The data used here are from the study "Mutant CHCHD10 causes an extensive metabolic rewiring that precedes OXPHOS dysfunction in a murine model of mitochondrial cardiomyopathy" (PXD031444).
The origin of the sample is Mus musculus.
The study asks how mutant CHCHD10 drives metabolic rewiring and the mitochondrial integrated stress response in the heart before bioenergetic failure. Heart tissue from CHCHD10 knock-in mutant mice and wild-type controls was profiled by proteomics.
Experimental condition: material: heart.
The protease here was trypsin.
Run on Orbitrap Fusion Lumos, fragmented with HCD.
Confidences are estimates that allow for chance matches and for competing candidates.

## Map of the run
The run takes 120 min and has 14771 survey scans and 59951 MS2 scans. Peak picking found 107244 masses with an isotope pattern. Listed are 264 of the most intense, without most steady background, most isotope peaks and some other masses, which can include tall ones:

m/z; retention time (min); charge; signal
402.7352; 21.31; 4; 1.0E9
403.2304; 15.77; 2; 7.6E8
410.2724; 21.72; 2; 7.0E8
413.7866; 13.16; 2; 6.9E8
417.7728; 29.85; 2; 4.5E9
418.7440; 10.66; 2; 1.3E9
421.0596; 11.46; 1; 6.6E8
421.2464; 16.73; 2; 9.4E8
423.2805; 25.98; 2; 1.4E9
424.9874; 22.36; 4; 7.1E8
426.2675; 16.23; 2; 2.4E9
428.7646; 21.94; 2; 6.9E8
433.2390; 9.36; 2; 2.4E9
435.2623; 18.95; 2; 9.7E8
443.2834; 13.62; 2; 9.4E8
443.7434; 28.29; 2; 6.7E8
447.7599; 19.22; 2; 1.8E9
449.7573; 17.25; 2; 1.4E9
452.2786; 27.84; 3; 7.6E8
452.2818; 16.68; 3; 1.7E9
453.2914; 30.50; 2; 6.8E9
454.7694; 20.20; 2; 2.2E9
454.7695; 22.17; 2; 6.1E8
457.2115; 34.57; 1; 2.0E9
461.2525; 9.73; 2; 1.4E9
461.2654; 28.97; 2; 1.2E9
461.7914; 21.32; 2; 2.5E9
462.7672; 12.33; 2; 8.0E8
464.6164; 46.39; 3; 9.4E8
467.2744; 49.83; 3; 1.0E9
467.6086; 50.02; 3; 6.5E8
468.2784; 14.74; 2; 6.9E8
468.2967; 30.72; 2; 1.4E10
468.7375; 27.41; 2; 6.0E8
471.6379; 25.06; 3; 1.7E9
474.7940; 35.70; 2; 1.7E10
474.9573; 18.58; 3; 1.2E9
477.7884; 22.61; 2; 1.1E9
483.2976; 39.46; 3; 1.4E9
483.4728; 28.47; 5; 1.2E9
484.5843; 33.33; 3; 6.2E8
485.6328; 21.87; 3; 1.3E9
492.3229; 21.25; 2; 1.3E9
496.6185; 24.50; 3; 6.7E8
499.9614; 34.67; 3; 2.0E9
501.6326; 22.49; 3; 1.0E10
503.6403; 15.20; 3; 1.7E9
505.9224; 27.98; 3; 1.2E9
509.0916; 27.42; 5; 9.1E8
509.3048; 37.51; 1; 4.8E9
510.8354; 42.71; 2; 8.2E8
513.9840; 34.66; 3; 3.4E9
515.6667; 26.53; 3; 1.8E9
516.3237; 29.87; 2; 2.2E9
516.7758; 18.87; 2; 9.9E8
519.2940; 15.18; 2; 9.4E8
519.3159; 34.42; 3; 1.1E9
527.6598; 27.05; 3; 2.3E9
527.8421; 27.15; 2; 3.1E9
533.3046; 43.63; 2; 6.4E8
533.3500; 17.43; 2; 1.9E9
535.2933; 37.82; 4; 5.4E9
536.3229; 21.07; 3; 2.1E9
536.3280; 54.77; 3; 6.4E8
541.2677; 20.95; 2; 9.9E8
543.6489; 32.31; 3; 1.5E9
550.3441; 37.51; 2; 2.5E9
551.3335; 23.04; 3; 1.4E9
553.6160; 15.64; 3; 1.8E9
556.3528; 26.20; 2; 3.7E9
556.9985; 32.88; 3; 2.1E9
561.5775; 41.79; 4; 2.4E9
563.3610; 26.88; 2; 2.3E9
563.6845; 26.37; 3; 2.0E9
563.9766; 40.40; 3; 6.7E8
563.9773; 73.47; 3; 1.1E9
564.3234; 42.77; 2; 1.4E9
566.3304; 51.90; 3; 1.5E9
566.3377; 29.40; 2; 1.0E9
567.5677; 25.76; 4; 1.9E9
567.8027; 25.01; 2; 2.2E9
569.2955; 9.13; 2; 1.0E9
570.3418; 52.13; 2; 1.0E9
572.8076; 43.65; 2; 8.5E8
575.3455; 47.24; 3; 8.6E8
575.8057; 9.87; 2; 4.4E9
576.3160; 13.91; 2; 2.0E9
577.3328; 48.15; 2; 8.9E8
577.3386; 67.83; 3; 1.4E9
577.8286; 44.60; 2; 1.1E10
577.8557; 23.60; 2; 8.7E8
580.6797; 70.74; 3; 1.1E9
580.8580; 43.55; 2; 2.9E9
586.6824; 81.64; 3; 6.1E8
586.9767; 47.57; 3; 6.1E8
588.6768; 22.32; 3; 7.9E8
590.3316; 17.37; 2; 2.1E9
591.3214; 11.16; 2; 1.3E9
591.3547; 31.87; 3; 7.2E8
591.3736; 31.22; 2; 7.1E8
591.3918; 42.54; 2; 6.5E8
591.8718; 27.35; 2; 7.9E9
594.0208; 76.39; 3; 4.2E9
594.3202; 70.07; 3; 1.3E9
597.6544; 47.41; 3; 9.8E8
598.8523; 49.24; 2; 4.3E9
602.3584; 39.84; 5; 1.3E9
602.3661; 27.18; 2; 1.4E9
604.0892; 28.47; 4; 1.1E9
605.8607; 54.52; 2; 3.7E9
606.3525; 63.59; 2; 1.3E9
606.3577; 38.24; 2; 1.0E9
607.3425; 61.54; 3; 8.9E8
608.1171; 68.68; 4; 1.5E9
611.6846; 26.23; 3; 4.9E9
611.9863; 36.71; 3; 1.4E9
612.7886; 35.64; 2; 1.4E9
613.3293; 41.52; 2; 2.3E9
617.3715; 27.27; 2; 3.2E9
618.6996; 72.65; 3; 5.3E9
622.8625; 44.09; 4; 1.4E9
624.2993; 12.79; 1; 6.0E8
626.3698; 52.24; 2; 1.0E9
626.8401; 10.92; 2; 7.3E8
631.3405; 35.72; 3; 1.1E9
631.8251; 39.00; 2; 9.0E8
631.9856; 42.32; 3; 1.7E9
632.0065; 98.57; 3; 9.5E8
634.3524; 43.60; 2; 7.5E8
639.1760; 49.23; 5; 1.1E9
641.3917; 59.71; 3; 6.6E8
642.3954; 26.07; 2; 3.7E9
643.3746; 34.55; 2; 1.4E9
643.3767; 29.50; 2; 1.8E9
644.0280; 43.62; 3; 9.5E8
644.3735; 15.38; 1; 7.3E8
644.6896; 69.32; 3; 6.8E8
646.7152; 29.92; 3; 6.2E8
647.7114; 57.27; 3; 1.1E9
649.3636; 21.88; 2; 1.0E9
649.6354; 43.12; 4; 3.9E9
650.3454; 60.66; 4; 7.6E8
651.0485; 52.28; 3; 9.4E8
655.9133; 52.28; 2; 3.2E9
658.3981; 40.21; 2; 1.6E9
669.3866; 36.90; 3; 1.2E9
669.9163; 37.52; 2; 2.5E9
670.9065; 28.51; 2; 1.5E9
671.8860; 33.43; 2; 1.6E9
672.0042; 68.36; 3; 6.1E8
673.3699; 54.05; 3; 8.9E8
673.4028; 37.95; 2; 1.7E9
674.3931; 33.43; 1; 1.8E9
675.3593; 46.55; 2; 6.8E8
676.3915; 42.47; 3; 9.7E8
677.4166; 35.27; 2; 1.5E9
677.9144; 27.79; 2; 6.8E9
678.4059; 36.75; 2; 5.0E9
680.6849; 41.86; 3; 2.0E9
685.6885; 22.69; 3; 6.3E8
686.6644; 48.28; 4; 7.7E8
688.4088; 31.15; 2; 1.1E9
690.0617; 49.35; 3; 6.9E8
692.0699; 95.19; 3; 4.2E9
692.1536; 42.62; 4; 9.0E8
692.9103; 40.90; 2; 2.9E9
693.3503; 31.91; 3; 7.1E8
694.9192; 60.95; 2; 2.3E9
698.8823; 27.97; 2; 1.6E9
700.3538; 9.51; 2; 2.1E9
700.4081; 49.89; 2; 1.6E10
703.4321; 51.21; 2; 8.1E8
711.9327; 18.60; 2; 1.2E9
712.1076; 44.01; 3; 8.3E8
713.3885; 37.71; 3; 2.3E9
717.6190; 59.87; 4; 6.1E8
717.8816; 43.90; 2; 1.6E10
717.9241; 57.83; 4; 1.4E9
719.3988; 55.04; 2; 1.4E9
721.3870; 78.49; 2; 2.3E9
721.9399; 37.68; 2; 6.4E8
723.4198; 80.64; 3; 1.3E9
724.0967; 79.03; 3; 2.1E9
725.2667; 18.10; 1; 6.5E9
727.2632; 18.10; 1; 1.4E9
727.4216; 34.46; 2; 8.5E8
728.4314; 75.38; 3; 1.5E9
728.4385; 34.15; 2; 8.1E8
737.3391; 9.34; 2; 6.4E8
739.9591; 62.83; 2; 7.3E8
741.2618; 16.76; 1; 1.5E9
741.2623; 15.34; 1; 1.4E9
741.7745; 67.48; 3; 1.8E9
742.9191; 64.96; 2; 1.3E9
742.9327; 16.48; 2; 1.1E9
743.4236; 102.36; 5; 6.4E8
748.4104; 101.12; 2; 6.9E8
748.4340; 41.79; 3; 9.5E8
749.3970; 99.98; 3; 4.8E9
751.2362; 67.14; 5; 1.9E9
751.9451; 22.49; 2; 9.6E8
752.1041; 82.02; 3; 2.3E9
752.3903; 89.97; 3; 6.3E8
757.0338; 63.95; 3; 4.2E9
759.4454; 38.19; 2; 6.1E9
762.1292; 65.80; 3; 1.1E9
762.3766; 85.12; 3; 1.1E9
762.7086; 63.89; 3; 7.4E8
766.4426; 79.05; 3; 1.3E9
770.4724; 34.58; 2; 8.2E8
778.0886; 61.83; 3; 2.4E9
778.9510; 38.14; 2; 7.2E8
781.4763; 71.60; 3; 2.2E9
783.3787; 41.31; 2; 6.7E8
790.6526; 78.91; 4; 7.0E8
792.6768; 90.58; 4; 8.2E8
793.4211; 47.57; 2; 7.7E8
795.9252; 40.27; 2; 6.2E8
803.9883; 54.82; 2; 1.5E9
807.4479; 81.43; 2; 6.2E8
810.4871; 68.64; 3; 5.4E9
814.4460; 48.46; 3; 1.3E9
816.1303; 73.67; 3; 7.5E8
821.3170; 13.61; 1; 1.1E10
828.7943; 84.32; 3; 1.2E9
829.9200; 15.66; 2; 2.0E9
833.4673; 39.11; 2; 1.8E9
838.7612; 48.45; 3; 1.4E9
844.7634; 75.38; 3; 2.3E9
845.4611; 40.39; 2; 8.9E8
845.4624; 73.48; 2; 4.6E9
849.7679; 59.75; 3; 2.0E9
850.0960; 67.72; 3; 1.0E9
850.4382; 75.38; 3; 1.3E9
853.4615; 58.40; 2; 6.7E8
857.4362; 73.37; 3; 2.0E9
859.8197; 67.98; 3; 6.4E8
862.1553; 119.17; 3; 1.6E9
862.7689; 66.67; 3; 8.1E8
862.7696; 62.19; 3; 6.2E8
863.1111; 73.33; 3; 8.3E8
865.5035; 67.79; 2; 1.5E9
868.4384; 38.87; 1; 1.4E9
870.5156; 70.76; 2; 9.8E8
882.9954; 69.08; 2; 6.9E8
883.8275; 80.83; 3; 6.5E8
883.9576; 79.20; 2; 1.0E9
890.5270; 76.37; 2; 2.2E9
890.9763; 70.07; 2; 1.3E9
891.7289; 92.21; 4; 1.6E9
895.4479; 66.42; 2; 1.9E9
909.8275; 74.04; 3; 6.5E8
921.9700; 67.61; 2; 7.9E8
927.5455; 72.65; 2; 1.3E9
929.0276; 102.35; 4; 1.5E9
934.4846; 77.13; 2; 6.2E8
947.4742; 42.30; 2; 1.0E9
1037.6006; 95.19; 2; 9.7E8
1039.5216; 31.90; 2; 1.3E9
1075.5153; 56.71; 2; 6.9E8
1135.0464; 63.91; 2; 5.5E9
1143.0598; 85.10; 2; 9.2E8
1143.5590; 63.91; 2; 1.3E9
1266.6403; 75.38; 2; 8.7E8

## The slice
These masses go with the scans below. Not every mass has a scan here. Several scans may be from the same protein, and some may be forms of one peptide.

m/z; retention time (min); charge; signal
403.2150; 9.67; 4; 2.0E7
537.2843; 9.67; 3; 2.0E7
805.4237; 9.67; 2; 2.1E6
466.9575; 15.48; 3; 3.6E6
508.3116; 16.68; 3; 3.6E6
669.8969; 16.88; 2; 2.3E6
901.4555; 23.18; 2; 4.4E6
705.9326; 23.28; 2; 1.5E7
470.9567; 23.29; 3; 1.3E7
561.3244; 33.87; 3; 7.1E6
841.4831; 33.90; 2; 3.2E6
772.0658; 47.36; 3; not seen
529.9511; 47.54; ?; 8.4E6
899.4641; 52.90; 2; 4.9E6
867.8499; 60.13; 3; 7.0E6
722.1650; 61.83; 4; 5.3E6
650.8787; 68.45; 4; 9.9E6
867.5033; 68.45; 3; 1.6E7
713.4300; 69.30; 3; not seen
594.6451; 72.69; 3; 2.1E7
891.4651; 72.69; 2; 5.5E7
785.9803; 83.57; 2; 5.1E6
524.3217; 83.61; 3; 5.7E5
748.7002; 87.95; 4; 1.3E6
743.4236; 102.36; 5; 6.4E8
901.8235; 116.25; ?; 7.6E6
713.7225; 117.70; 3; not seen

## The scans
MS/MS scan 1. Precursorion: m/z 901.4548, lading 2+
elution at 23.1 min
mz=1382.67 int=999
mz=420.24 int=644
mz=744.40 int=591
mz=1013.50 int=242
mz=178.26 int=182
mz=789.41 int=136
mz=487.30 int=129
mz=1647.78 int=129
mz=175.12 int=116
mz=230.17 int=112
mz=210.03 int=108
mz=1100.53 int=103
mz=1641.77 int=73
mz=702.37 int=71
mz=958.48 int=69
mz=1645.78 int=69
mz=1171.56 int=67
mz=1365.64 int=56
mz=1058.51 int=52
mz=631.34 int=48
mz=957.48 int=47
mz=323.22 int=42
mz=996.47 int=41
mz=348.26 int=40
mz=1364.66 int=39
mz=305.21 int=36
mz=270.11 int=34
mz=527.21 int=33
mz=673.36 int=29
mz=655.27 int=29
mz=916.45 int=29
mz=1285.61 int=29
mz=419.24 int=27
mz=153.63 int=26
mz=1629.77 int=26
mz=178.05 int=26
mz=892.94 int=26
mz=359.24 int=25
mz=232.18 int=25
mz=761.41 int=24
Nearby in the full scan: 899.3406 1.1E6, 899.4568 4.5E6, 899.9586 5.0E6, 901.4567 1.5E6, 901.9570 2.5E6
Top candidate: [+304.2071]-DPNASPGDAGEQAIR [high]
From: Vinculin (Vcl, Q64727)
Labelled peaks: y1 = 175.12, internal-PGD = 270.11, whole tag = 305.21, y3 = 359.24, b1 = 420.24, y4 = 487.30, internal-PGDAGE = 527.21, b3 = 631.34, y6 = 673.36, b4 = 702.37, y7 = 744.40, a5 = 761.41, b5 = 789.41, precursor-NH3^2 = 892.94, y9 = 916.45, y10-NH3 = 996.47, y10 = 1013.50, b8 = 1058.51, y11 = 1100.53, y12 = 1171.56, y13 = 1285.61, y14-H2O = 1364.66, y14-NH3 = 1365.64, y14 = 1382.67

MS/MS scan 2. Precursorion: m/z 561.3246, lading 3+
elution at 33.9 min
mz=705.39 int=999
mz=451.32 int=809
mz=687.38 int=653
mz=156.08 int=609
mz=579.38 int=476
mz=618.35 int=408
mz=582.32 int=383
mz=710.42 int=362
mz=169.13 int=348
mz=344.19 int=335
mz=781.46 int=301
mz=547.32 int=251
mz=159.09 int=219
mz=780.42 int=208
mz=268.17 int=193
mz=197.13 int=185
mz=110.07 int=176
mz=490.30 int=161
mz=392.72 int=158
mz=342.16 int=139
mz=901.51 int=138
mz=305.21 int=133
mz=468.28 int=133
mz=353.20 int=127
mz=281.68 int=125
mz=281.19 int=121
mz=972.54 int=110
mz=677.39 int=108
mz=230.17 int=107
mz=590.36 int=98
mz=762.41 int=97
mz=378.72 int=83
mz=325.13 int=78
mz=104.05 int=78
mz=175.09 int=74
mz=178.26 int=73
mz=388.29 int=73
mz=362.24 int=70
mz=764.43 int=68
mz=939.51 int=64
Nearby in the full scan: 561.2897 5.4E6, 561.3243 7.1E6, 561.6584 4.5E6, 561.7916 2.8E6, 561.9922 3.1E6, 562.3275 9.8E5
Top candidate: [+304.2071]-GQGASPVAMQK[+304.2071] [high]
From: Vinculin (Vcl, Q64727)
Labelled peaks: imm M = 104.05, internal-PV-CO = 169.13, internal-PV = 197.13, internal-PVA = 268.17, y2-NH3^2 = 281.68, whole tag = 305.21, b1 = 362.24, y1 = 451.32, b2 = 490.30, b3 = 547.32, y2 = 579.38, a4 = 590.36, b4 = 618.35, a5 = 677.39, b5-H2O = 687.38, b5 = 705.39, y3 = 710.42, y4-NH3 = 764.43, y4 = 781.46, b7 = 901.51, b8 = 972.54

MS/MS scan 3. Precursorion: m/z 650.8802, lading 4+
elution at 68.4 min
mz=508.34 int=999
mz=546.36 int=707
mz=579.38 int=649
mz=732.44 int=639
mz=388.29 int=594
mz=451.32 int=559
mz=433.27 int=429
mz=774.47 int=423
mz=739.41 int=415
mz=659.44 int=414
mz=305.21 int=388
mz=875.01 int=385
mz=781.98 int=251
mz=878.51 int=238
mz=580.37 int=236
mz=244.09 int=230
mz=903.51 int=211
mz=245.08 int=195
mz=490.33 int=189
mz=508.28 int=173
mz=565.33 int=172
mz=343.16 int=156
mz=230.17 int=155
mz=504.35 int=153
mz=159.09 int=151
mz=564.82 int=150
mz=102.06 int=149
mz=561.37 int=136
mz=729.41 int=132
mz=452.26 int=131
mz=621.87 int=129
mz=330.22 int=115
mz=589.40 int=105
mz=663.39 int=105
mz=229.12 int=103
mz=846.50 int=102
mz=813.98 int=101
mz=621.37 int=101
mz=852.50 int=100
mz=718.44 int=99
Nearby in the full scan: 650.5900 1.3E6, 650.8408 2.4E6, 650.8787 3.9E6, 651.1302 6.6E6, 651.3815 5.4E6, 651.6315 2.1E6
Top candidate: [+304.2071]-QILDEAGK[+304.2071]VGELC[+57.0215]AGK[+304.2071] [high]
From: Vinculin (Vcl, Q64727)
Labelled peaks: imm E = 102.06, internal-LD = 229.12, internal-DE = 245.08, whole tag = 305.21, b1 = 433.27, y1 = 451.32, y2-H2O = 490.33, y2 = 508.34, b2 = 546.36, y3-H2O = 561.37, y3 = 579.38, internal-GK[+304.2071]V = 589.40, b3 = 659.44, internal-K[+304.2071]VGE = 718.44, b8^2 = 732.44, y4 = 739.41, b4 = 774.47, b9^2 = 781.98, y10^2 = 813.98, y5 = 852.50, b11^2 = 875.01, b5 = 903.51

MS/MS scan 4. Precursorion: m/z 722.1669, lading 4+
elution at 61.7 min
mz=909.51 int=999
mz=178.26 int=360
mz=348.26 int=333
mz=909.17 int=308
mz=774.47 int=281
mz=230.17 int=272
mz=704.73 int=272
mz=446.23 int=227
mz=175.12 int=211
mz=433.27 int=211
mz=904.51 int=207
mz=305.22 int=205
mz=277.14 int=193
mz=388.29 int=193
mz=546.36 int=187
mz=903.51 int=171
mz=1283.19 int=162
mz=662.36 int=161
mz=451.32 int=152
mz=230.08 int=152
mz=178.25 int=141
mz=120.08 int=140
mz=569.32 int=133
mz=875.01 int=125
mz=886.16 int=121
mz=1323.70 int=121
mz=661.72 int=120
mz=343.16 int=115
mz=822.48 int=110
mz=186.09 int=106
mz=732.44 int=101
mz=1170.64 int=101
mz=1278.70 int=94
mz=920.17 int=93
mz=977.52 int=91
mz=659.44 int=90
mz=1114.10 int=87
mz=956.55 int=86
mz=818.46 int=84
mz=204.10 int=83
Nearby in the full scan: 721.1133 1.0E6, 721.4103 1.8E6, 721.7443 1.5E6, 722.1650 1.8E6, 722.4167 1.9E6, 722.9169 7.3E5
Compared with scan 3, the neutral mass is about 285.15 Da heavier. Shared peaks include that scan's b1, b2, b3, b4, b5, b8^2 and b11^2. Shifted by that mass, divided by the ion's charge: that scan's y10^2 to 956.55 (y12^2 here).
Top candidate: [+304.2071]-QILDEAGK[+304.2071]VGELC[+57.0215]AGK[+304.2071]ER [high]
From: Vinculin (Vcl, Q64727)
Labelled peaks: y1 = 175.12, whole tag = 305.22, b1 = 433.27, b2 = 546.36, y7^2 = 569.32, b3 = 659.44, y13^3 = 661.72, y9^2 = 662.36, y14^3 = 704.73, b8^2 = 732.44, b4 = 774.47, y17^3 = 818.46, b11^2 = 875.01, b5 = 903.51, b17^3 = 904.51, y12^2 = 956.55, y15^2 = 1114.10, y16^2 = 1170.64, y9 = 1323.70

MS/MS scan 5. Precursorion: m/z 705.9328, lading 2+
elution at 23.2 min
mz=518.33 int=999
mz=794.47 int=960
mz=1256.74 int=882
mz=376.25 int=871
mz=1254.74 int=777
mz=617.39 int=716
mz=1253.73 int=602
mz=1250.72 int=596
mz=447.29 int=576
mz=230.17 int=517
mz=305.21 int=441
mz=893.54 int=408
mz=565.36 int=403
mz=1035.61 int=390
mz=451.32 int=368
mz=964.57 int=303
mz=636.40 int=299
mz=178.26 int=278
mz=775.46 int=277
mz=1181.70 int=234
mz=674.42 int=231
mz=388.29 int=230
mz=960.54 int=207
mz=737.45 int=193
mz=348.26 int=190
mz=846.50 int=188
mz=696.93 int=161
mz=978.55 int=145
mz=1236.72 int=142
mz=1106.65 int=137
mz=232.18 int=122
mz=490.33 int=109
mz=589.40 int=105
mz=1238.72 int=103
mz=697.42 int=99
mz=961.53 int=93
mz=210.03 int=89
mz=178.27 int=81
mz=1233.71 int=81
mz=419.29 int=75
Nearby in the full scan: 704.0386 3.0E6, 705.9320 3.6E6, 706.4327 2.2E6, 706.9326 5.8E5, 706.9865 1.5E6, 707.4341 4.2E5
Top candidate: [+304.2071]-AAAVGTANK[+304.2071] [high]
From: Vinculin (Vcl, Q64727)
Labelled peaks: whole tag = 305.21, a1 = 348.26, b1 = 376.25, a2 = 419.29, b2 = 447.29, y1 = 451.32, a3 = 490.33, b3 = 518.33, y2 = 565.36, a4 = 589.40, b4 = 617.39, y3 = 636.40, b5 = 674.42, precursor-H2O^2 = 696.93, precursor-NH3^2 = 697.42, y4 = 737.45, b6 = 775.46, y5 = 794.47, b7 = 846.50, y6 = 893.54, b8 = 960.54, y7 = 964.57, y8 = 1035.61

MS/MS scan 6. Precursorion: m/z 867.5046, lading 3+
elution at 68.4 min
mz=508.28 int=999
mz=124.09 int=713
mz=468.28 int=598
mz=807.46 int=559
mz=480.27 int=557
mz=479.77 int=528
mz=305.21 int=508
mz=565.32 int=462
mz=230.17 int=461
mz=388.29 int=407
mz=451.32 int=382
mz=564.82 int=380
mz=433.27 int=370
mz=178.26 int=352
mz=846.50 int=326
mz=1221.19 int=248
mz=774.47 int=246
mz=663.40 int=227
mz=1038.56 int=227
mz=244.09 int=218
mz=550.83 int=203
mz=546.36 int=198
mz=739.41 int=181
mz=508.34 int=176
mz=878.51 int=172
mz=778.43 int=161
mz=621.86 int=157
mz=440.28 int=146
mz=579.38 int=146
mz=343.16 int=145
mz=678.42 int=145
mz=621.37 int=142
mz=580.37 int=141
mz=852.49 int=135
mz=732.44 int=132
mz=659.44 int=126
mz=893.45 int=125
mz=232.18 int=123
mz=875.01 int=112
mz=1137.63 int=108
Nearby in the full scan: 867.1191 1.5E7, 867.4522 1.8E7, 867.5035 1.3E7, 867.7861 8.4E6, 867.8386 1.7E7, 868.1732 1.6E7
Same neutral mass as scan 3, in a different charge state and at about the same time. Recurring here: that scan's b4, b8^2, b11^2, y1, y2, y3, y4 and y5.
Top candidate: [+304.2071]-QILDEAGK[+304.2071]VGELC[+57.0215]AGK[+304.2071] [high]
From: Vinculin (Vcl, Q64727)
Labelled peaks: whole tag = 305.21, b1 = 433.27, y1 = 451.32, y2 = 508.34, b2 = 546.36, y3 = 579.38, b3 = 659.44, b8^2 = 732.44, y4 = 739.41, b4 = 774.47, y5 = 852.49, b11^2 = 875.01, y7 = 1038.56, y8 = 1137.63

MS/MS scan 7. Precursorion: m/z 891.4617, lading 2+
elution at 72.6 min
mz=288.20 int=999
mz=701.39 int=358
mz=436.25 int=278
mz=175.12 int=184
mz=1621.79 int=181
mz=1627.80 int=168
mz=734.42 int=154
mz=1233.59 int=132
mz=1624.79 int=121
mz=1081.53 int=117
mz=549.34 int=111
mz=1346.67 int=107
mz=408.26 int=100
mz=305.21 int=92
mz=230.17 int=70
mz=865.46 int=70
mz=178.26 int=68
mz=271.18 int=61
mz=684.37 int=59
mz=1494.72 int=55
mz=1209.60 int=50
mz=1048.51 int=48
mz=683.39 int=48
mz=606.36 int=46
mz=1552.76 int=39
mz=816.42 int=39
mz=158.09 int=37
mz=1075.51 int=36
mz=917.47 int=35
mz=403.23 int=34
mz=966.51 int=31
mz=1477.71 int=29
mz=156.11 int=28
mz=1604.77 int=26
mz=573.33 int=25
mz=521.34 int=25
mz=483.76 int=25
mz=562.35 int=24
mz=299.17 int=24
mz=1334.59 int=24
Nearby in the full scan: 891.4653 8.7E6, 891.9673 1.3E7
Top candidate: [+304.2071]-MLGQMTDQVADLR [high]
From: Vinculin (Vcl, Q64727)
Labelled peaks: y1-NH3 = 158.09, y1 = 175.12, y2-NH3 = 271.18, y2 = 288.20, internal-LGQ = 299.17, whole tag = 305.21, y3 = 403.23, a1 = 408.26, b1 = 436.25, a2 = 521.34, b2 = 549.34, y5 = 573.33, b3 = 606.36, y6-H2O = 683.39, y6-NH3 = 684.37, y6 = 701.39, b4 = 734.42, y7 = 816.42, b5 = 865.46, y8 = 917.47, b6 = 966.51, y9 = 1048.51, b7 = 1081.53, b8 = 1209.60, y11 = 1233.59, y12 = 1346.67, b11-NH3 = 1477.71, b11 = 1494.72

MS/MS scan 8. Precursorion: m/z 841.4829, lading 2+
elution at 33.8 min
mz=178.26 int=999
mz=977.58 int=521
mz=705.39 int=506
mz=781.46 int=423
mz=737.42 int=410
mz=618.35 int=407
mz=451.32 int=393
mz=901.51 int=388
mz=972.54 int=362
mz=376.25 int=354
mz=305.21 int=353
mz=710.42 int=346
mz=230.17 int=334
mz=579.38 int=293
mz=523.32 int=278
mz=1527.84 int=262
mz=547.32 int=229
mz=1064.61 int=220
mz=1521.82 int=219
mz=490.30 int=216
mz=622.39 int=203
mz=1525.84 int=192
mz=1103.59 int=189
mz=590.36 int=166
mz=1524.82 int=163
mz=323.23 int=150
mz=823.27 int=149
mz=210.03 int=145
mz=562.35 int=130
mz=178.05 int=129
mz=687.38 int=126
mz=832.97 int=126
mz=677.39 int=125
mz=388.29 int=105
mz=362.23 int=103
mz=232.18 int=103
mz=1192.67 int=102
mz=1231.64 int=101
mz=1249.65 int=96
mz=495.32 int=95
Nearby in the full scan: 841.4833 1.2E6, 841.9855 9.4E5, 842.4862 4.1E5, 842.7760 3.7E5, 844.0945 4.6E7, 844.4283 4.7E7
The same neutral mass as scan 2, in a different charge state and at about the same time. The peaks in common include scan 2's b4, b5, b7, b8, y1, y2, y3 and y4.
Top candidate: [+304.2071]-GQGASPVAMQK[+304.2071] [high]
From: Vinculin (Vcl, Q64727)
Labelled peaks: whole tag = 305.21, b1 = 362.23, y1 = 451.32, b2 = 490.30, b3 = 547.32, y2-NH3 = 562.35, y2 = 579.38, a4 = 590.36, b4 = 618.35, a5 = 677.39, b5-H2O = 687.38, b5 = 705.39, y3 = 710.42, y4 = 781.46, precursor-NH3^2 = 832.97, b7 = 901.51, b8 = 972.54, y6 = 977.58, y7 = 1064.61, b9 = 1103.59, y9 = 1192.67, b10 = 1231.64

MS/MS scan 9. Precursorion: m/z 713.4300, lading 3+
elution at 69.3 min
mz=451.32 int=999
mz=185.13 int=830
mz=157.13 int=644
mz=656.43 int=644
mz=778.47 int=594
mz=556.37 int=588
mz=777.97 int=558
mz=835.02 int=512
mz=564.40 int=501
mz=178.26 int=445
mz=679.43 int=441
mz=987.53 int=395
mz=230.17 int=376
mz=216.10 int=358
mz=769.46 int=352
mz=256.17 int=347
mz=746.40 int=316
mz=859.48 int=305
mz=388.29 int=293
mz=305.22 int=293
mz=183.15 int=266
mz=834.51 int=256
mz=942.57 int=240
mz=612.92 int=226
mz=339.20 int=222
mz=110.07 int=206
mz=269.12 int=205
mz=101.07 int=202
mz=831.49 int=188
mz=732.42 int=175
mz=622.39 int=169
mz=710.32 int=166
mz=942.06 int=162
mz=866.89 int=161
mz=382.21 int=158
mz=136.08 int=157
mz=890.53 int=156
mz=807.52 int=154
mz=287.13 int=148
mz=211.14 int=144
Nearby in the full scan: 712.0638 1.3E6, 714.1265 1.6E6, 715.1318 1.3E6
Top candidate: ALASQLQDSLK[+304.2071]DLK[+304.2071] [high]
From: Vinculin (Vcl, Q64727)
Labelled peaks: imm Q = 101.07, a2 = 157.13, b2 = 185.13, internal-SQ = 216.10, b3 = 256.17, internal-ASQ-H2O = 269.12, internal-ASQ = 287.13, whole tag = 305.22, y1 = 451.32, y4^2 = 556.37, y2 = 564.40, y5^2 = 612.92, y6^2 = 656.43, y3 = 679.43, y8-NH3^2 = 769.46, y8^2 = 777.97, y8^2 13C = 778.47, y9^2 = 834.51, y9^2 13C = 835.02, y11^2 = 942.06, y11^2 13C = 942.57

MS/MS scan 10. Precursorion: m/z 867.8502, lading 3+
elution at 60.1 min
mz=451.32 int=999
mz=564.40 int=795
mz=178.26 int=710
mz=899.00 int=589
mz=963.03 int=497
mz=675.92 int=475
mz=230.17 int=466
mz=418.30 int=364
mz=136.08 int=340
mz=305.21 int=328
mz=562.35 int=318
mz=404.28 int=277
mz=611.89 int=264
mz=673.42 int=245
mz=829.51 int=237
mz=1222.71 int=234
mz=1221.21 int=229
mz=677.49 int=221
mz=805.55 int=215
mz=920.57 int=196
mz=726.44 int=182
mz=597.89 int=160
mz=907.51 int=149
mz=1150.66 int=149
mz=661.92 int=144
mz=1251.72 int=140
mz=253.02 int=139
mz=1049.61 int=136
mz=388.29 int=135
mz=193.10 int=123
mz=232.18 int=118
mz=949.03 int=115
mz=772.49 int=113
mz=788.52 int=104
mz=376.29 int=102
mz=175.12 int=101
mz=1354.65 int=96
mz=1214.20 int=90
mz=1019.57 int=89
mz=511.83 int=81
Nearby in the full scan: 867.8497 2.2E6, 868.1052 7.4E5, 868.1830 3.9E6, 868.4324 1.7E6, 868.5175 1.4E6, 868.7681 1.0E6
Top candidate: [+304.2071]-VGK[+304.2071]ETVQTTEDQILK[+304.2071] [high]
From: Vinculin (Vcl, Q64727)
Labelled peaks: whole tag = 305.21, a1 = 376.29, b1 = 404.28, y1 = 451.32, b4^2 = 511.83, b5^2 = 562.35, y2 = 564.40, b6^2 = 611.89, b7^2 = 675.92, y3 = 677.49, b8^2 = 726.44, y4-NH3 = 788.52, y4 = 805.55, b11^2 = 899.00, y5 = 920.57, b12^2 = 963.03, b13^2 = 1019.57, y6 = 1049.61, y7 = 1150.66

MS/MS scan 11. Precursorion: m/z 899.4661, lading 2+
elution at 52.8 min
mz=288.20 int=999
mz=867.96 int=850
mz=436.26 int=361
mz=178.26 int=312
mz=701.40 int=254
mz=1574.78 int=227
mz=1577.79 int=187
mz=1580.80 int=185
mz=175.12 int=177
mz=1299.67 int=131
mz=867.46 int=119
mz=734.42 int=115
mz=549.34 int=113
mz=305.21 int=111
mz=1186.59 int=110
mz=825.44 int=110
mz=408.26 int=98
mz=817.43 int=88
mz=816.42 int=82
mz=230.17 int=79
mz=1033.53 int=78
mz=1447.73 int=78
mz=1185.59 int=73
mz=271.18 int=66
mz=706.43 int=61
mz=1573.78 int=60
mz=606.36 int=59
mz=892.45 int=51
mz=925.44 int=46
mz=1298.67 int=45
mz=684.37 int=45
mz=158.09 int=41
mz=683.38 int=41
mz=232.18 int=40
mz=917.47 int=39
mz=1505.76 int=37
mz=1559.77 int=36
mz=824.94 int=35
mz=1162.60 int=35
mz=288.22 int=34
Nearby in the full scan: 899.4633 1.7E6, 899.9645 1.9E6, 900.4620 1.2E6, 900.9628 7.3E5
Relative to scan 7, the neutral mass is about 16.01 Da heavier. The peaks in common include that scan's b2, b3, b4, y1, y2, y6, y7 and y8.
Top candidate: [+304.2071]-MLGQM[+15.9949]TDQVADLR [high]
From: Vinculin (Vcl, Q64727)
Labelled peaks: y1-NH3 = 158.09, y1 = 175.12, y2-NH3 = 271.18, y2 = 288.20, whole tag = 305.21, a1 = 408.26, b1 = 436.26, b2 = 549.34, b3 = 606.36, y6-H2O = 683.38, y6-NH3 = 684.37, y6 = 701.40, a4 = 706.43, b4 = 734.42, y7 = 816.42, precursor-CH4SO^2 = 867.46, y8 = 917.47, b7-CH4SO = 1033.53, y11-CH4SO = 1185.59, y12-CH4SO = 1298.67

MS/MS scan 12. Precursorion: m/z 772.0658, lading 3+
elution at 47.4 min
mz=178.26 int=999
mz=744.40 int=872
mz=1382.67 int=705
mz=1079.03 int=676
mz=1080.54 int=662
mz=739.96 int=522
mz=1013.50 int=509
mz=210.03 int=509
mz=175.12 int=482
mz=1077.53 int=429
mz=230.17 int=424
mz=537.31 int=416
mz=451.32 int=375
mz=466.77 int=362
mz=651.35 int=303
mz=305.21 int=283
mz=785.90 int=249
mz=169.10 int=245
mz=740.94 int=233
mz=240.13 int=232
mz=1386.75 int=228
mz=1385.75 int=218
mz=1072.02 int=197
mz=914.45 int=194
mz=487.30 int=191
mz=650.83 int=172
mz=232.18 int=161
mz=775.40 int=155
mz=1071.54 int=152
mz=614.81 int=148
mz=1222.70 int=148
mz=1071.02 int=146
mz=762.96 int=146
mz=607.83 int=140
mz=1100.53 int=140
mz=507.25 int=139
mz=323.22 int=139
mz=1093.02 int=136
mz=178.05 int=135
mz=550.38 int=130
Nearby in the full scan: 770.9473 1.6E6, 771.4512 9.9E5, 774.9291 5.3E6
Relative to scan 1, the neutral mass is about 512.28 Da heavier. Recurring here: that scan's y1, y4, y7, y10, y11 and y14.
Top candidate: [+304.2071]-GWLRDPNASPGDAGEQAIR [fairly high]
From: Vinculin (Vcl, Q64727)
Labelled peaks: y1 = 175.12, whole tag = 305.21, b5^2 = 466.77, y4 = 487.30, y10^2 = 507.25, b8^2 = 607.83, b9^2 = 651.35, y7 = 744.40, b12^2 = 785.90, b15^2 = 914.45, y10 = 1013.50, y11 = 1100.53, y14 = 1382.67

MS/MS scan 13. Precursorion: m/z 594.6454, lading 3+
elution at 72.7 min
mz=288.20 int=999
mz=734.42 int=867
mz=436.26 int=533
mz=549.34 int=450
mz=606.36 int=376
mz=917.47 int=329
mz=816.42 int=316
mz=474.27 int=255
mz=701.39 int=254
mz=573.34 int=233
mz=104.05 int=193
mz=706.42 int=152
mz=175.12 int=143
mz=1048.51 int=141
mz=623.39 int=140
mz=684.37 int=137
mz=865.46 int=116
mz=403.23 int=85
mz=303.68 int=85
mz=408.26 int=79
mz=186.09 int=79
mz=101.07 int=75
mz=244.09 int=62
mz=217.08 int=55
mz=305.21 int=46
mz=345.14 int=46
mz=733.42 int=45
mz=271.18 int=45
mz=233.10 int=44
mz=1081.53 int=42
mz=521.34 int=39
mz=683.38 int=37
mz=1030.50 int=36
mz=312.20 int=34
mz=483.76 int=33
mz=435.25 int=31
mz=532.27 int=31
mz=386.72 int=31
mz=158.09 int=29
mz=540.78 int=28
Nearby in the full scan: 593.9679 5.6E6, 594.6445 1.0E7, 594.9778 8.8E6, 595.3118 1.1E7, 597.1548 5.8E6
The same neutral mass as scan 7, at another charge and at about the same time. Recurring here: that scan's y1, y2, y3, y5, y6, y7, y8 and y9.
Top candidate: [+304.2071]-MLGQMTDQVADLR [high]
From: Vinculin (Vcl, Q64727)
Labelled peaks: imm Q = 101.07, imm M = 104.05, y1-NH3 = 158.09, y1 = 175.12, internal-GQ = 186.09, internal-TD = 217.08, internal-MT = 233.10, internal-DQ = 244.09, y2-NH3 = 271.18, y2 = 288.20, whole tag = 305.21, internal-TDQ = 345.14, y3 = 403.23, a1 = 408.26, b1 = 436.26, y4 = 474.27, a2 = 521.34, b2 = 549.34, y5 = 573.34, b3 = 606.36, y6-H2O = 683.38, y6-NH3 = 684.37, y6 = 701.39, a4 = 706.42, b4 = 734.42, y7 = 816.42, b5 = 865.46, y8 = 917.47, y9-H2O = 1030.50, y9 = 1048.51, b7 = 1081.53

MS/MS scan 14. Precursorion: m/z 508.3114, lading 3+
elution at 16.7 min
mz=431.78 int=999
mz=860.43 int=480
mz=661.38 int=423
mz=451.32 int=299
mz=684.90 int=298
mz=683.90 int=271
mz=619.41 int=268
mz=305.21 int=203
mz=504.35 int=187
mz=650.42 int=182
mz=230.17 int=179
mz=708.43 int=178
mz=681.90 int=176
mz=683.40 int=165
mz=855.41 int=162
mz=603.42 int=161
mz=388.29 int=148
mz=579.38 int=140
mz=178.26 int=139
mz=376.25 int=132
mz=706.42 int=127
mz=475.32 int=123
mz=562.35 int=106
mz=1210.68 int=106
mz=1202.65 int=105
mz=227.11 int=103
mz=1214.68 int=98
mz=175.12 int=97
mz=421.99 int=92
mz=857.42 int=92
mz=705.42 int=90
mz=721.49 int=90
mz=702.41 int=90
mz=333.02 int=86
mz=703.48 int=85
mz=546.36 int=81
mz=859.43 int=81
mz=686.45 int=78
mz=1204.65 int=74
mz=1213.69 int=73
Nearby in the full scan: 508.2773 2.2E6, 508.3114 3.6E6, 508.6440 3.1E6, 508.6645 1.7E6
Top candidate: [+304.2071]-AVAN[+0.9840]SRPAK[+304.2071] [high]
From: Vinculin (Vcl, Q64727)
Labelled peaks: whole tag = 305.21, b1 = 376.25, y5^2 = 431.78, y1 = 451.32, b2 = 475.32, y2-H2O = 504.35, b3 = 546.36, y3 = 619.41, b4 = 661.38

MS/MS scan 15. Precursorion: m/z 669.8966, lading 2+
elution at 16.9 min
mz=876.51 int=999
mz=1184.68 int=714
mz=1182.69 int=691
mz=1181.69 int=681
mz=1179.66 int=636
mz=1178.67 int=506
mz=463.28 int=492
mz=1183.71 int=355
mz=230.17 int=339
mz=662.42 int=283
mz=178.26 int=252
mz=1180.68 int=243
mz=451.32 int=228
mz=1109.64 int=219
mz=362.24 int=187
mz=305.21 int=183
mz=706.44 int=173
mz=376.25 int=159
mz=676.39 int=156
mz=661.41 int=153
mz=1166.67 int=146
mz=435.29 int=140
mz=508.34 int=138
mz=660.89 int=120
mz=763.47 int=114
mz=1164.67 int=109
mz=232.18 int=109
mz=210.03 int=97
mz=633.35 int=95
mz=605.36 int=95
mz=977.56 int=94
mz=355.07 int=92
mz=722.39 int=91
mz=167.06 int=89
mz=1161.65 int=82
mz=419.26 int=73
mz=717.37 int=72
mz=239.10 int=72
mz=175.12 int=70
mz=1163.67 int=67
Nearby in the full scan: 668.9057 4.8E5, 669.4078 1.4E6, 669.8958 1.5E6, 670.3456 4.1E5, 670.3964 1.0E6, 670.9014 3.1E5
Top candidate: [+304.2071]-GTP[+15.9949]GPTGK[+304.2071] [fairly high]
From: Collagen type V alpha 3 chain (Col5a3, Q9JLI2)
Labelled peaks: whole tag = 305.21, b1 = 362.24, a2 = 435.29, y1 = 451.32, b2 = 463.28, y2 = 508.34, a4 = 605.36, b4 = 633.35, precursor-H2O^2 = 660.89, y4 = 706.44, y5 = 763.47, y6 = 876.51, y7 = 977.56

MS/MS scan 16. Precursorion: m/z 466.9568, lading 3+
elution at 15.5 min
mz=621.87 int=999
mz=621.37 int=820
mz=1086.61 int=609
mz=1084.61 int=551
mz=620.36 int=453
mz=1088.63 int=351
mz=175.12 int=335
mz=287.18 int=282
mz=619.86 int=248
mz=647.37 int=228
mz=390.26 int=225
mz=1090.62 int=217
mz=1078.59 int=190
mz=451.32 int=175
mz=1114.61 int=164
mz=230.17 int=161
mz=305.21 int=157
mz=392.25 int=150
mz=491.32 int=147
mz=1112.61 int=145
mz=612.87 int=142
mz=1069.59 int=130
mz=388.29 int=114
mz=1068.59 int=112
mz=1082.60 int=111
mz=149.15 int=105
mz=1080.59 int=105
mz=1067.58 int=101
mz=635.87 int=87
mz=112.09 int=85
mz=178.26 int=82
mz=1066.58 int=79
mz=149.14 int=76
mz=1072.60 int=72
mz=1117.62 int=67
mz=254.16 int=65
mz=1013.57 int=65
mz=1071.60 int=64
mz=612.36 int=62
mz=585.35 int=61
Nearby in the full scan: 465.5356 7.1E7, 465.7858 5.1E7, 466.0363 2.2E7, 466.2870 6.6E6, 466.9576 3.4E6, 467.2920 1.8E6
Top candidate: [+304.2071]-SVETAK[+304.2071]R [low]
From: AMP deaminase 3 (Ampd3, O08739), if the peptide is right
Labelled peaks: imm R-NH3 = 112.09, y1 = 175.12, whole tag = 305.21, y4^2 = 390.26, b1 = 392.25, b2 = 491.32, b3 = 620.36

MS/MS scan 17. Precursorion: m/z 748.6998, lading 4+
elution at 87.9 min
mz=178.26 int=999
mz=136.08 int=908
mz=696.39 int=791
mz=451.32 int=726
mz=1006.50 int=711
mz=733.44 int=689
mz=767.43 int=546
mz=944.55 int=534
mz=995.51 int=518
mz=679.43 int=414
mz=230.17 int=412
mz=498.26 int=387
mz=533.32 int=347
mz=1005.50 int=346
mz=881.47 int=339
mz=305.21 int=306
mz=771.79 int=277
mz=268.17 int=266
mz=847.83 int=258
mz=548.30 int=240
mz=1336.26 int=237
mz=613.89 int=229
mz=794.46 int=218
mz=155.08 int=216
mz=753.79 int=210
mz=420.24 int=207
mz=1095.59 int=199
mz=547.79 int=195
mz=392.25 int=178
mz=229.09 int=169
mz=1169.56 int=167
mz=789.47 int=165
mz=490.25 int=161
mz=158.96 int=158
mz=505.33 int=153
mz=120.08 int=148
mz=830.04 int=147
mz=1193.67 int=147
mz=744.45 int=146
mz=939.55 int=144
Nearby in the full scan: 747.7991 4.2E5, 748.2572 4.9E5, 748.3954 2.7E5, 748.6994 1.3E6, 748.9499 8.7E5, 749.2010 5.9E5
Top candidate: [+304.2071]-SLLDASEEAIK[+304.2071]K[+304.2071]DLDK[+304.2071] [high]
From: Vinculin (Vcl, Q64727)
Labelled peaks: whole tag = 305.21, b1 = 392.25, y1 = 451.32, b2 = 505.33, y5^2 = 613.89, y3 = 679.43, b4 = 733.44, precursor-NH3^4 = 744.45, y12^3 = 753.79, b13^3 = 771.79, y4 = 794.46, y6^2 = 830.04, b15^3 = 847.83

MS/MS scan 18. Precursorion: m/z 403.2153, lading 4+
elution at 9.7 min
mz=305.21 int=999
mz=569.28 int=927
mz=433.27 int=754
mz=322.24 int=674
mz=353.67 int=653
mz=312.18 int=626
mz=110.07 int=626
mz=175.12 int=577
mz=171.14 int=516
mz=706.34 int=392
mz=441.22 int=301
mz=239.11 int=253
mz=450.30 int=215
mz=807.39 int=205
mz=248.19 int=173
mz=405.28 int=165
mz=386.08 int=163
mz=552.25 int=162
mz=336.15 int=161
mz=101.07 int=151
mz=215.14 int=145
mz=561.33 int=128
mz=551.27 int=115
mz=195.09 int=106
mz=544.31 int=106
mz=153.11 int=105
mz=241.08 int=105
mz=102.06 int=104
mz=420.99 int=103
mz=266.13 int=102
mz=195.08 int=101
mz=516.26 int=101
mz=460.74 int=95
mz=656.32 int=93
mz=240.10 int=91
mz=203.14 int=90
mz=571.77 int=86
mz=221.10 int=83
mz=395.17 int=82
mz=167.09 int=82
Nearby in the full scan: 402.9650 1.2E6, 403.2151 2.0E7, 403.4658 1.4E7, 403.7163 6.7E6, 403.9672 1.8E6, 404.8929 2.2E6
Top candidate: [+304.2071]-QQELTHQEHR [high]
From: Vinculin (Vcl, Q64727)
Labelled peaks: imm Q = 101.07, imm E = 102.06, imm H = 110.07, y1 = 175.12, internal-LT = 215.14, internal-TH-H2O = 221.10, internal-TH = 239.11, internal-HQ = 266.13, whole tag = 305.21, y2 = 312.18, y5^2 = 353.67, internal-HQE = 395.17, a1 = 405.28, b1 = 433.27, y3 = 441.22, y7^2 = 460.74, y8-H2O^2 = 516.26, b2-NH3 = 544.31, y4-H2O = 551.27, y4-NH3 = 552.25, b2 = 561.33, y4 = 569.28, y5 = 706.34, y6 = 807.39

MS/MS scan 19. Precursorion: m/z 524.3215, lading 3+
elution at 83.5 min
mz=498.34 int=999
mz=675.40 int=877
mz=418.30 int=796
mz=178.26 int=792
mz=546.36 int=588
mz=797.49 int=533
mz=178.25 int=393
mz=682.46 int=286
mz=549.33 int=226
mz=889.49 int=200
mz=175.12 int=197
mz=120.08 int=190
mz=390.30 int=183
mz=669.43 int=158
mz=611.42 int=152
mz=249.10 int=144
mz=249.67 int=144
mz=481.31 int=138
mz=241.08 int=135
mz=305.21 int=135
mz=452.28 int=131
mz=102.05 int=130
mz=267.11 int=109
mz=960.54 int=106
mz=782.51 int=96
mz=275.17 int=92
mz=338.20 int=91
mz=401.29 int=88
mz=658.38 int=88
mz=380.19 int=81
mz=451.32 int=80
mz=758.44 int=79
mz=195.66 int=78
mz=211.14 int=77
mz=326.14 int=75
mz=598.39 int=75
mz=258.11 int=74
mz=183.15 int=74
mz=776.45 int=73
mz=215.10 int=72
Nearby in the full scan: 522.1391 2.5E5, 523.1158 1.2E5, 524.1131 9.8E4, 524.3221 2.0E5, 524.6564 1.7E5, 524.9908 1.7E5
Top candidate: [+304.2071]-IQEVDALPILR [high]
From: Amino acid permease/ SLC12A domain-containing protein (Q8C6Y2)
Labelled peaks: imm E = 102.05, y1 = 175.12, internal-LP-CO = 183.15, internal-LP = 211.14, internal-VD = 215.10, y4^2 = 249.67, internal-QE = 258.11, whole tag = 305.21, a1 = 390.30, y3 = 401.29, b1 = 418.30, y4-NH3 = 481.31, y4 = 498.34, b2 = 546.36, y5 = 611.42, b3-NH3 = 658.38, b3 = 675.40, y6 = 682.46, y7 = 797.49, b5 = 889.49, b6 = 960.54

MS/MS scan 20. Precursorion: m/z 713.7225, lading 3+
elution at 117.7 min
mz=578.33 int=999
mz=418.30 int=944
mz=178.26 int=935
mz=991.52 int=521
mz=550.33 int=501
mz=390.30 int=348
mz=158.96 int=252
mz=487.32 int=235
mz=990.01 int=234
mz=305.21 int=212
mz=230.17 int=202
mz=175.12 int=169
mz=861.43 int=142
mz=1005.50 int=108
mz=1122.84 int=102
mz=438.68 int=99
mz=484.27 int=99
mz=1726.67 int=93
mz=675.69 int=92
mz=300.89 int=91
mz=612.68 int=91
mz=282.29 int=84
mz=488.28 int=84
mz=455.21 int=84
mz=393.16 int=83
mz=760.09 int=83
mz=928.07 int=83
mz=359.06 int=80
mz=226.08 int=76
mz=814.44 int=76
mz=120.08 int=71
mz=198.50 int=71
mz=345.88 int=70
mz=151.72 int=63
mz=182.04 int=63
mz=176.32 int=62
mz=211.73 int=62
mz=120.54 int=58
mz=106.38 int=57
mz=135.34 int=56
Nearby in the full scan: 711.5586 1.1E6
Top candidate: unassigned

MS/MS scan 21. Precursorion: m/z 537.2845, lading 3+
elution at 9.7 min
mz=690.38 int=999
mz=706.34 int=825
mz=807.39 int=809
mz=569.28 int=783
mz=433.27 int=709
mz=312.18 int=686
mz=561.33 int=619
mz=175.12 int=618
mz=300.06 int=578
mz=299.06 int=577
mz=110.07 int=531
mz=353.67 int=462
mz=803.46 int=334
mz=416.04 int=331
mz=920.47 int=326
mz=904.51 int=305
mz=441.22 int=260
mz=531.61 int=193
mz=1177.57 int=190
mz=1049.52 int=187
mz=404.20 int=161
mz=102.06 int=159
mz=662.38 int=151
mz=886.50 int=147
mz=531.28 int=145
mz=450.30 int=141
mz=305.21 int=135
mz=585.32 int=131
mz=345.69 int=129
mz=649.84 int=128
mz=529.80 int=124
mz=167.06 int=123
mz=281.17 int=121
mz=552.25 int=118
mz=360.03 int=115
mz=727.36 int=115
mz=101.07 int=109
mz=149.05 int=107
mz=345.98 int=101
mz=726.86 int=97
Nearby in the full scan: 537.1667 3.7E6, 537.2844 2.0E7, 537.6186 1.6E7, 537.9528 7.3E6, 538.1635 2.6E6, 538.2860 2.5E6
Same neutral mass as scan 18, at another charge and at about the same time. Shared peaks include scan 18's b2, y1, y2, y3, y4, y5, y5^2 and y6.
Top candidate: [+304.2071]-QQELTHQEHR [high]
From: Vinculin (Vcl, Q64727)
Labelled peaks: imm Q = 101.07, imm E = 102.06, imm H = 110.07, y1 = 175.12, whole tag = 305.21, y2 = 312.18, y5^2 = 353.67, y6^2 = 404.20, b1 = 433.27, y3 = 441.22, precursor-H2O^3 = 531.28, precursor-NH3^3 = 531.61, y4-NH3 = 552.25, b2 = 561.33, y4 = 569.28, b7^2 = 585.32, b8^2 = 649.84, a3 = 662.38, b3 = 690.38, y5 = 706.34, b4 = 803.46, y6 = 807.39, b5-H2O = 886.50, b5 = 904.51, y7 = 920.47, y8 = 1049.52, y9 = 1177.57

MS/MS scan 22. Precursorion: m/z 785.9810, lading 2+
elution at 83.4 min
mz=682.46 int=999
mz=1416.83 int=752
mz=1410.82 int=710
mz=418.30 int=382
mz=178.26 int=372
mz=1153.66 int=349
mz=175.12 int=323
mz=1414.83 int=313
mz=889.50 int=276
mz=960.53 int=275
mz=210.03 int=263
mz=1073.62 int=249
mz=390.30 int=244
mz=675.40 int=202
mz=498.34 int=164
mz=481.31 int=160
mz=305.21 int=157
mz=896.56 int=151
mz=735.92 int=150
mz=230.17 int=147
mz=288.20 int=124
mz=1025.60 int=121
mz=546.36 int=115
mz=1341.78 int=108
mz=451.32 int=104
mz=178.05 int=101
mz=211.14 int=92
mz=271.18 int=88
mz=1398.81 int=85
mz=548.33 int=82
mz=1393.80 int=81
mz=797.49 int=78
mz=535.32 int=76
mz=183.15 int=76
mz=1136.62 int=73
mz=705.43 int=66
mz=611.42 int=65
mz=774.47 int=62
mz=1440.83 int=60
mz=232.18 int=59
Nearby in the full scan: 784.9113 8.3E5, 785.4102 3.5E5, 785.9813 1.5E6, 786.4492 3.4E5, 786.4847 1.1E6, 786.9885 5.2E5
Same neutral mass as scan 19, in a different charge state and at about the same time. Shared peaks include scan 19's b3, b5, b6, y1, y4, y5, y6 and y7.
Top candidate: [+304.2071]-IQEVDALPILR [high]
From: Amino acid permease/ SLC12A domain-containing protein (Q8C6Y2)
Labelled peaks: y1 = 175.12, internal-LP-CO = 183.15, internal-LP = 211.14, y2-NH3 = 271.18, y2 = 288.20, whole tag = 305.21, a1 = 390.30, b1 = 418.30, y4-NH3 = 481.31, y4 = 498.34, b2 = 546.36, y5 = 611.42, b3 = 675.40, y6 = 682.46, b4 = 774.47, y7 = 797.49, b5 = 889.50, y8 = 896.56, b6 = 960.53, y9 = 1025.60, b7 = 1073.62, y10-NH3 = 1136.62, y10 = 1153.66

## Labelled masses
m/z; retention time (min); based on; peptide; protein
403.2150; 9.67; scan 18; [+304.2071]-QQELTHQEHR; Vcl
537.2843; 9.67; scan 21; [+304.2071]-QQELTHQEHR; Vcl
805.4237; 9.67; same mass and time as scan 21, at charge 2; [+304.2071]-QQELTHQEHR; Vcl
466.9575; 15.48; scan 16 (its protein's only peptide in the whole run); [+304.2071]-SVETAK[+304.2071]R (uncertain); Ampd3, if the peptide is right (rests on one peptide)
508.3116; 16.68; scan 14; [+304.2071]-AVAN[+0.9840]SRPAK[+304.2071]; Vcl
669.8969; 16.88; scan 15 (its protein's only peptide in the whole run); [+304.2071]-GTP[+15.9949]GPTGK[+304.2071]; Col5a3 (rests on one peptide)
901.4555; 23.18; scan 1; [+304.2071]-DPNASPGDAGEQAIR; Vcl
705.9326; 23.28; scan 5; [+304.2071]-AAAVGTANK[+304.2071]; Vcl
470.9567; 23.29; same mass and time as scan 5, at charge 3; [+304.2071]-AAAVGTANK[+304.2071]; Vcl
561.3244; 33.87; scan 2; [+304.2071]-GQGASPVAMQK[+304.2071]; Vcl
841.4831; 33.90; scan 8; [+304.2071]-GQGASPVAMQK[+304.2071]; Vcl
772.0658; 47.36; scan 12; [+304.2071]-GWLRDPNASPGDAGEQAIR; Vcl
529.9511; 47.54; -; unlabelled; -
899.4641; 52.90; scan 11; [+304.2071]-MLGQM[+15.9949]TDQVADLR; Vcl
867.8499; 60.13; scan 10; [+304.2071]-VGK[+304.2071]ETVQTTEDQILK[+304.2071]; Vcl
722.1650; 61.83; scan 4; [+304.2071]-QILDEAGK[+304.2071]VGELC[+57.0215]AGK[+304.2071]ER; Vcl
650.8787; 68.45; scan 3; [+304.2071]-QILDEAGK[+304.2071]VGELC[+57.0215]AGK[+304.2071]; Vcl
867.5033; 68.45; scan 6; [+304.2071]-QILDEAGK[+304.2071]VGELC[+57.0215]AGK[+304.2071]; Vcl
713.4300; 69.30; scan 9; ALASQLQDSLK[+304.2071]DLK[+304.2071]; Vcl
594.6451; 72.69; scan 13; [+304.2071]-MLGQMTDQVADLR; Vcl
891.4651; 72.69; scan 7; [+304.2071]-MLGQMTDQVADLR; Vcl
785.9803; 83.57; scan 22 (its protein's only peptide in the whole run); [+304.2071]-IQEVDALPILR; Amino acid permease/ SLC12A domain-containing protein (Q8C6Y2) (rests on one peptide)
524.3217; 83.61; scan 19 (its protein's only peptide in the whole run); [+304.2071]-IQEVDALPILR; Amino acid permease/ SLC12A domain-containing protein (Q8C6Y2) (rests on one peptide)
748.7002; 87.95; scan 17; [+304.2071]-SLLDASEEAIK[+304.2071]K[+304.2071]DLDK[+304.2071]; Vcl
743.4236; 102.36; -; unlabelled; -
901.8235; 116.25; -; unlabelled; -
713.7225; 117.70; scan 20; unlabelled; -

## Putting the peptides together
- Scans 1, 2, 3, 4, 5, 6, 7, 8, 9, 10, 11, 12, 13, 14, 17, 18 and 21: 12 peptides of Vinculin (Vcl, Q64727). These scans cover residues 57-71, 179-188, 282-318, 327-339, 342-352, 480-488, 571-584, 647-655 and 721-736 of its 1066 residues.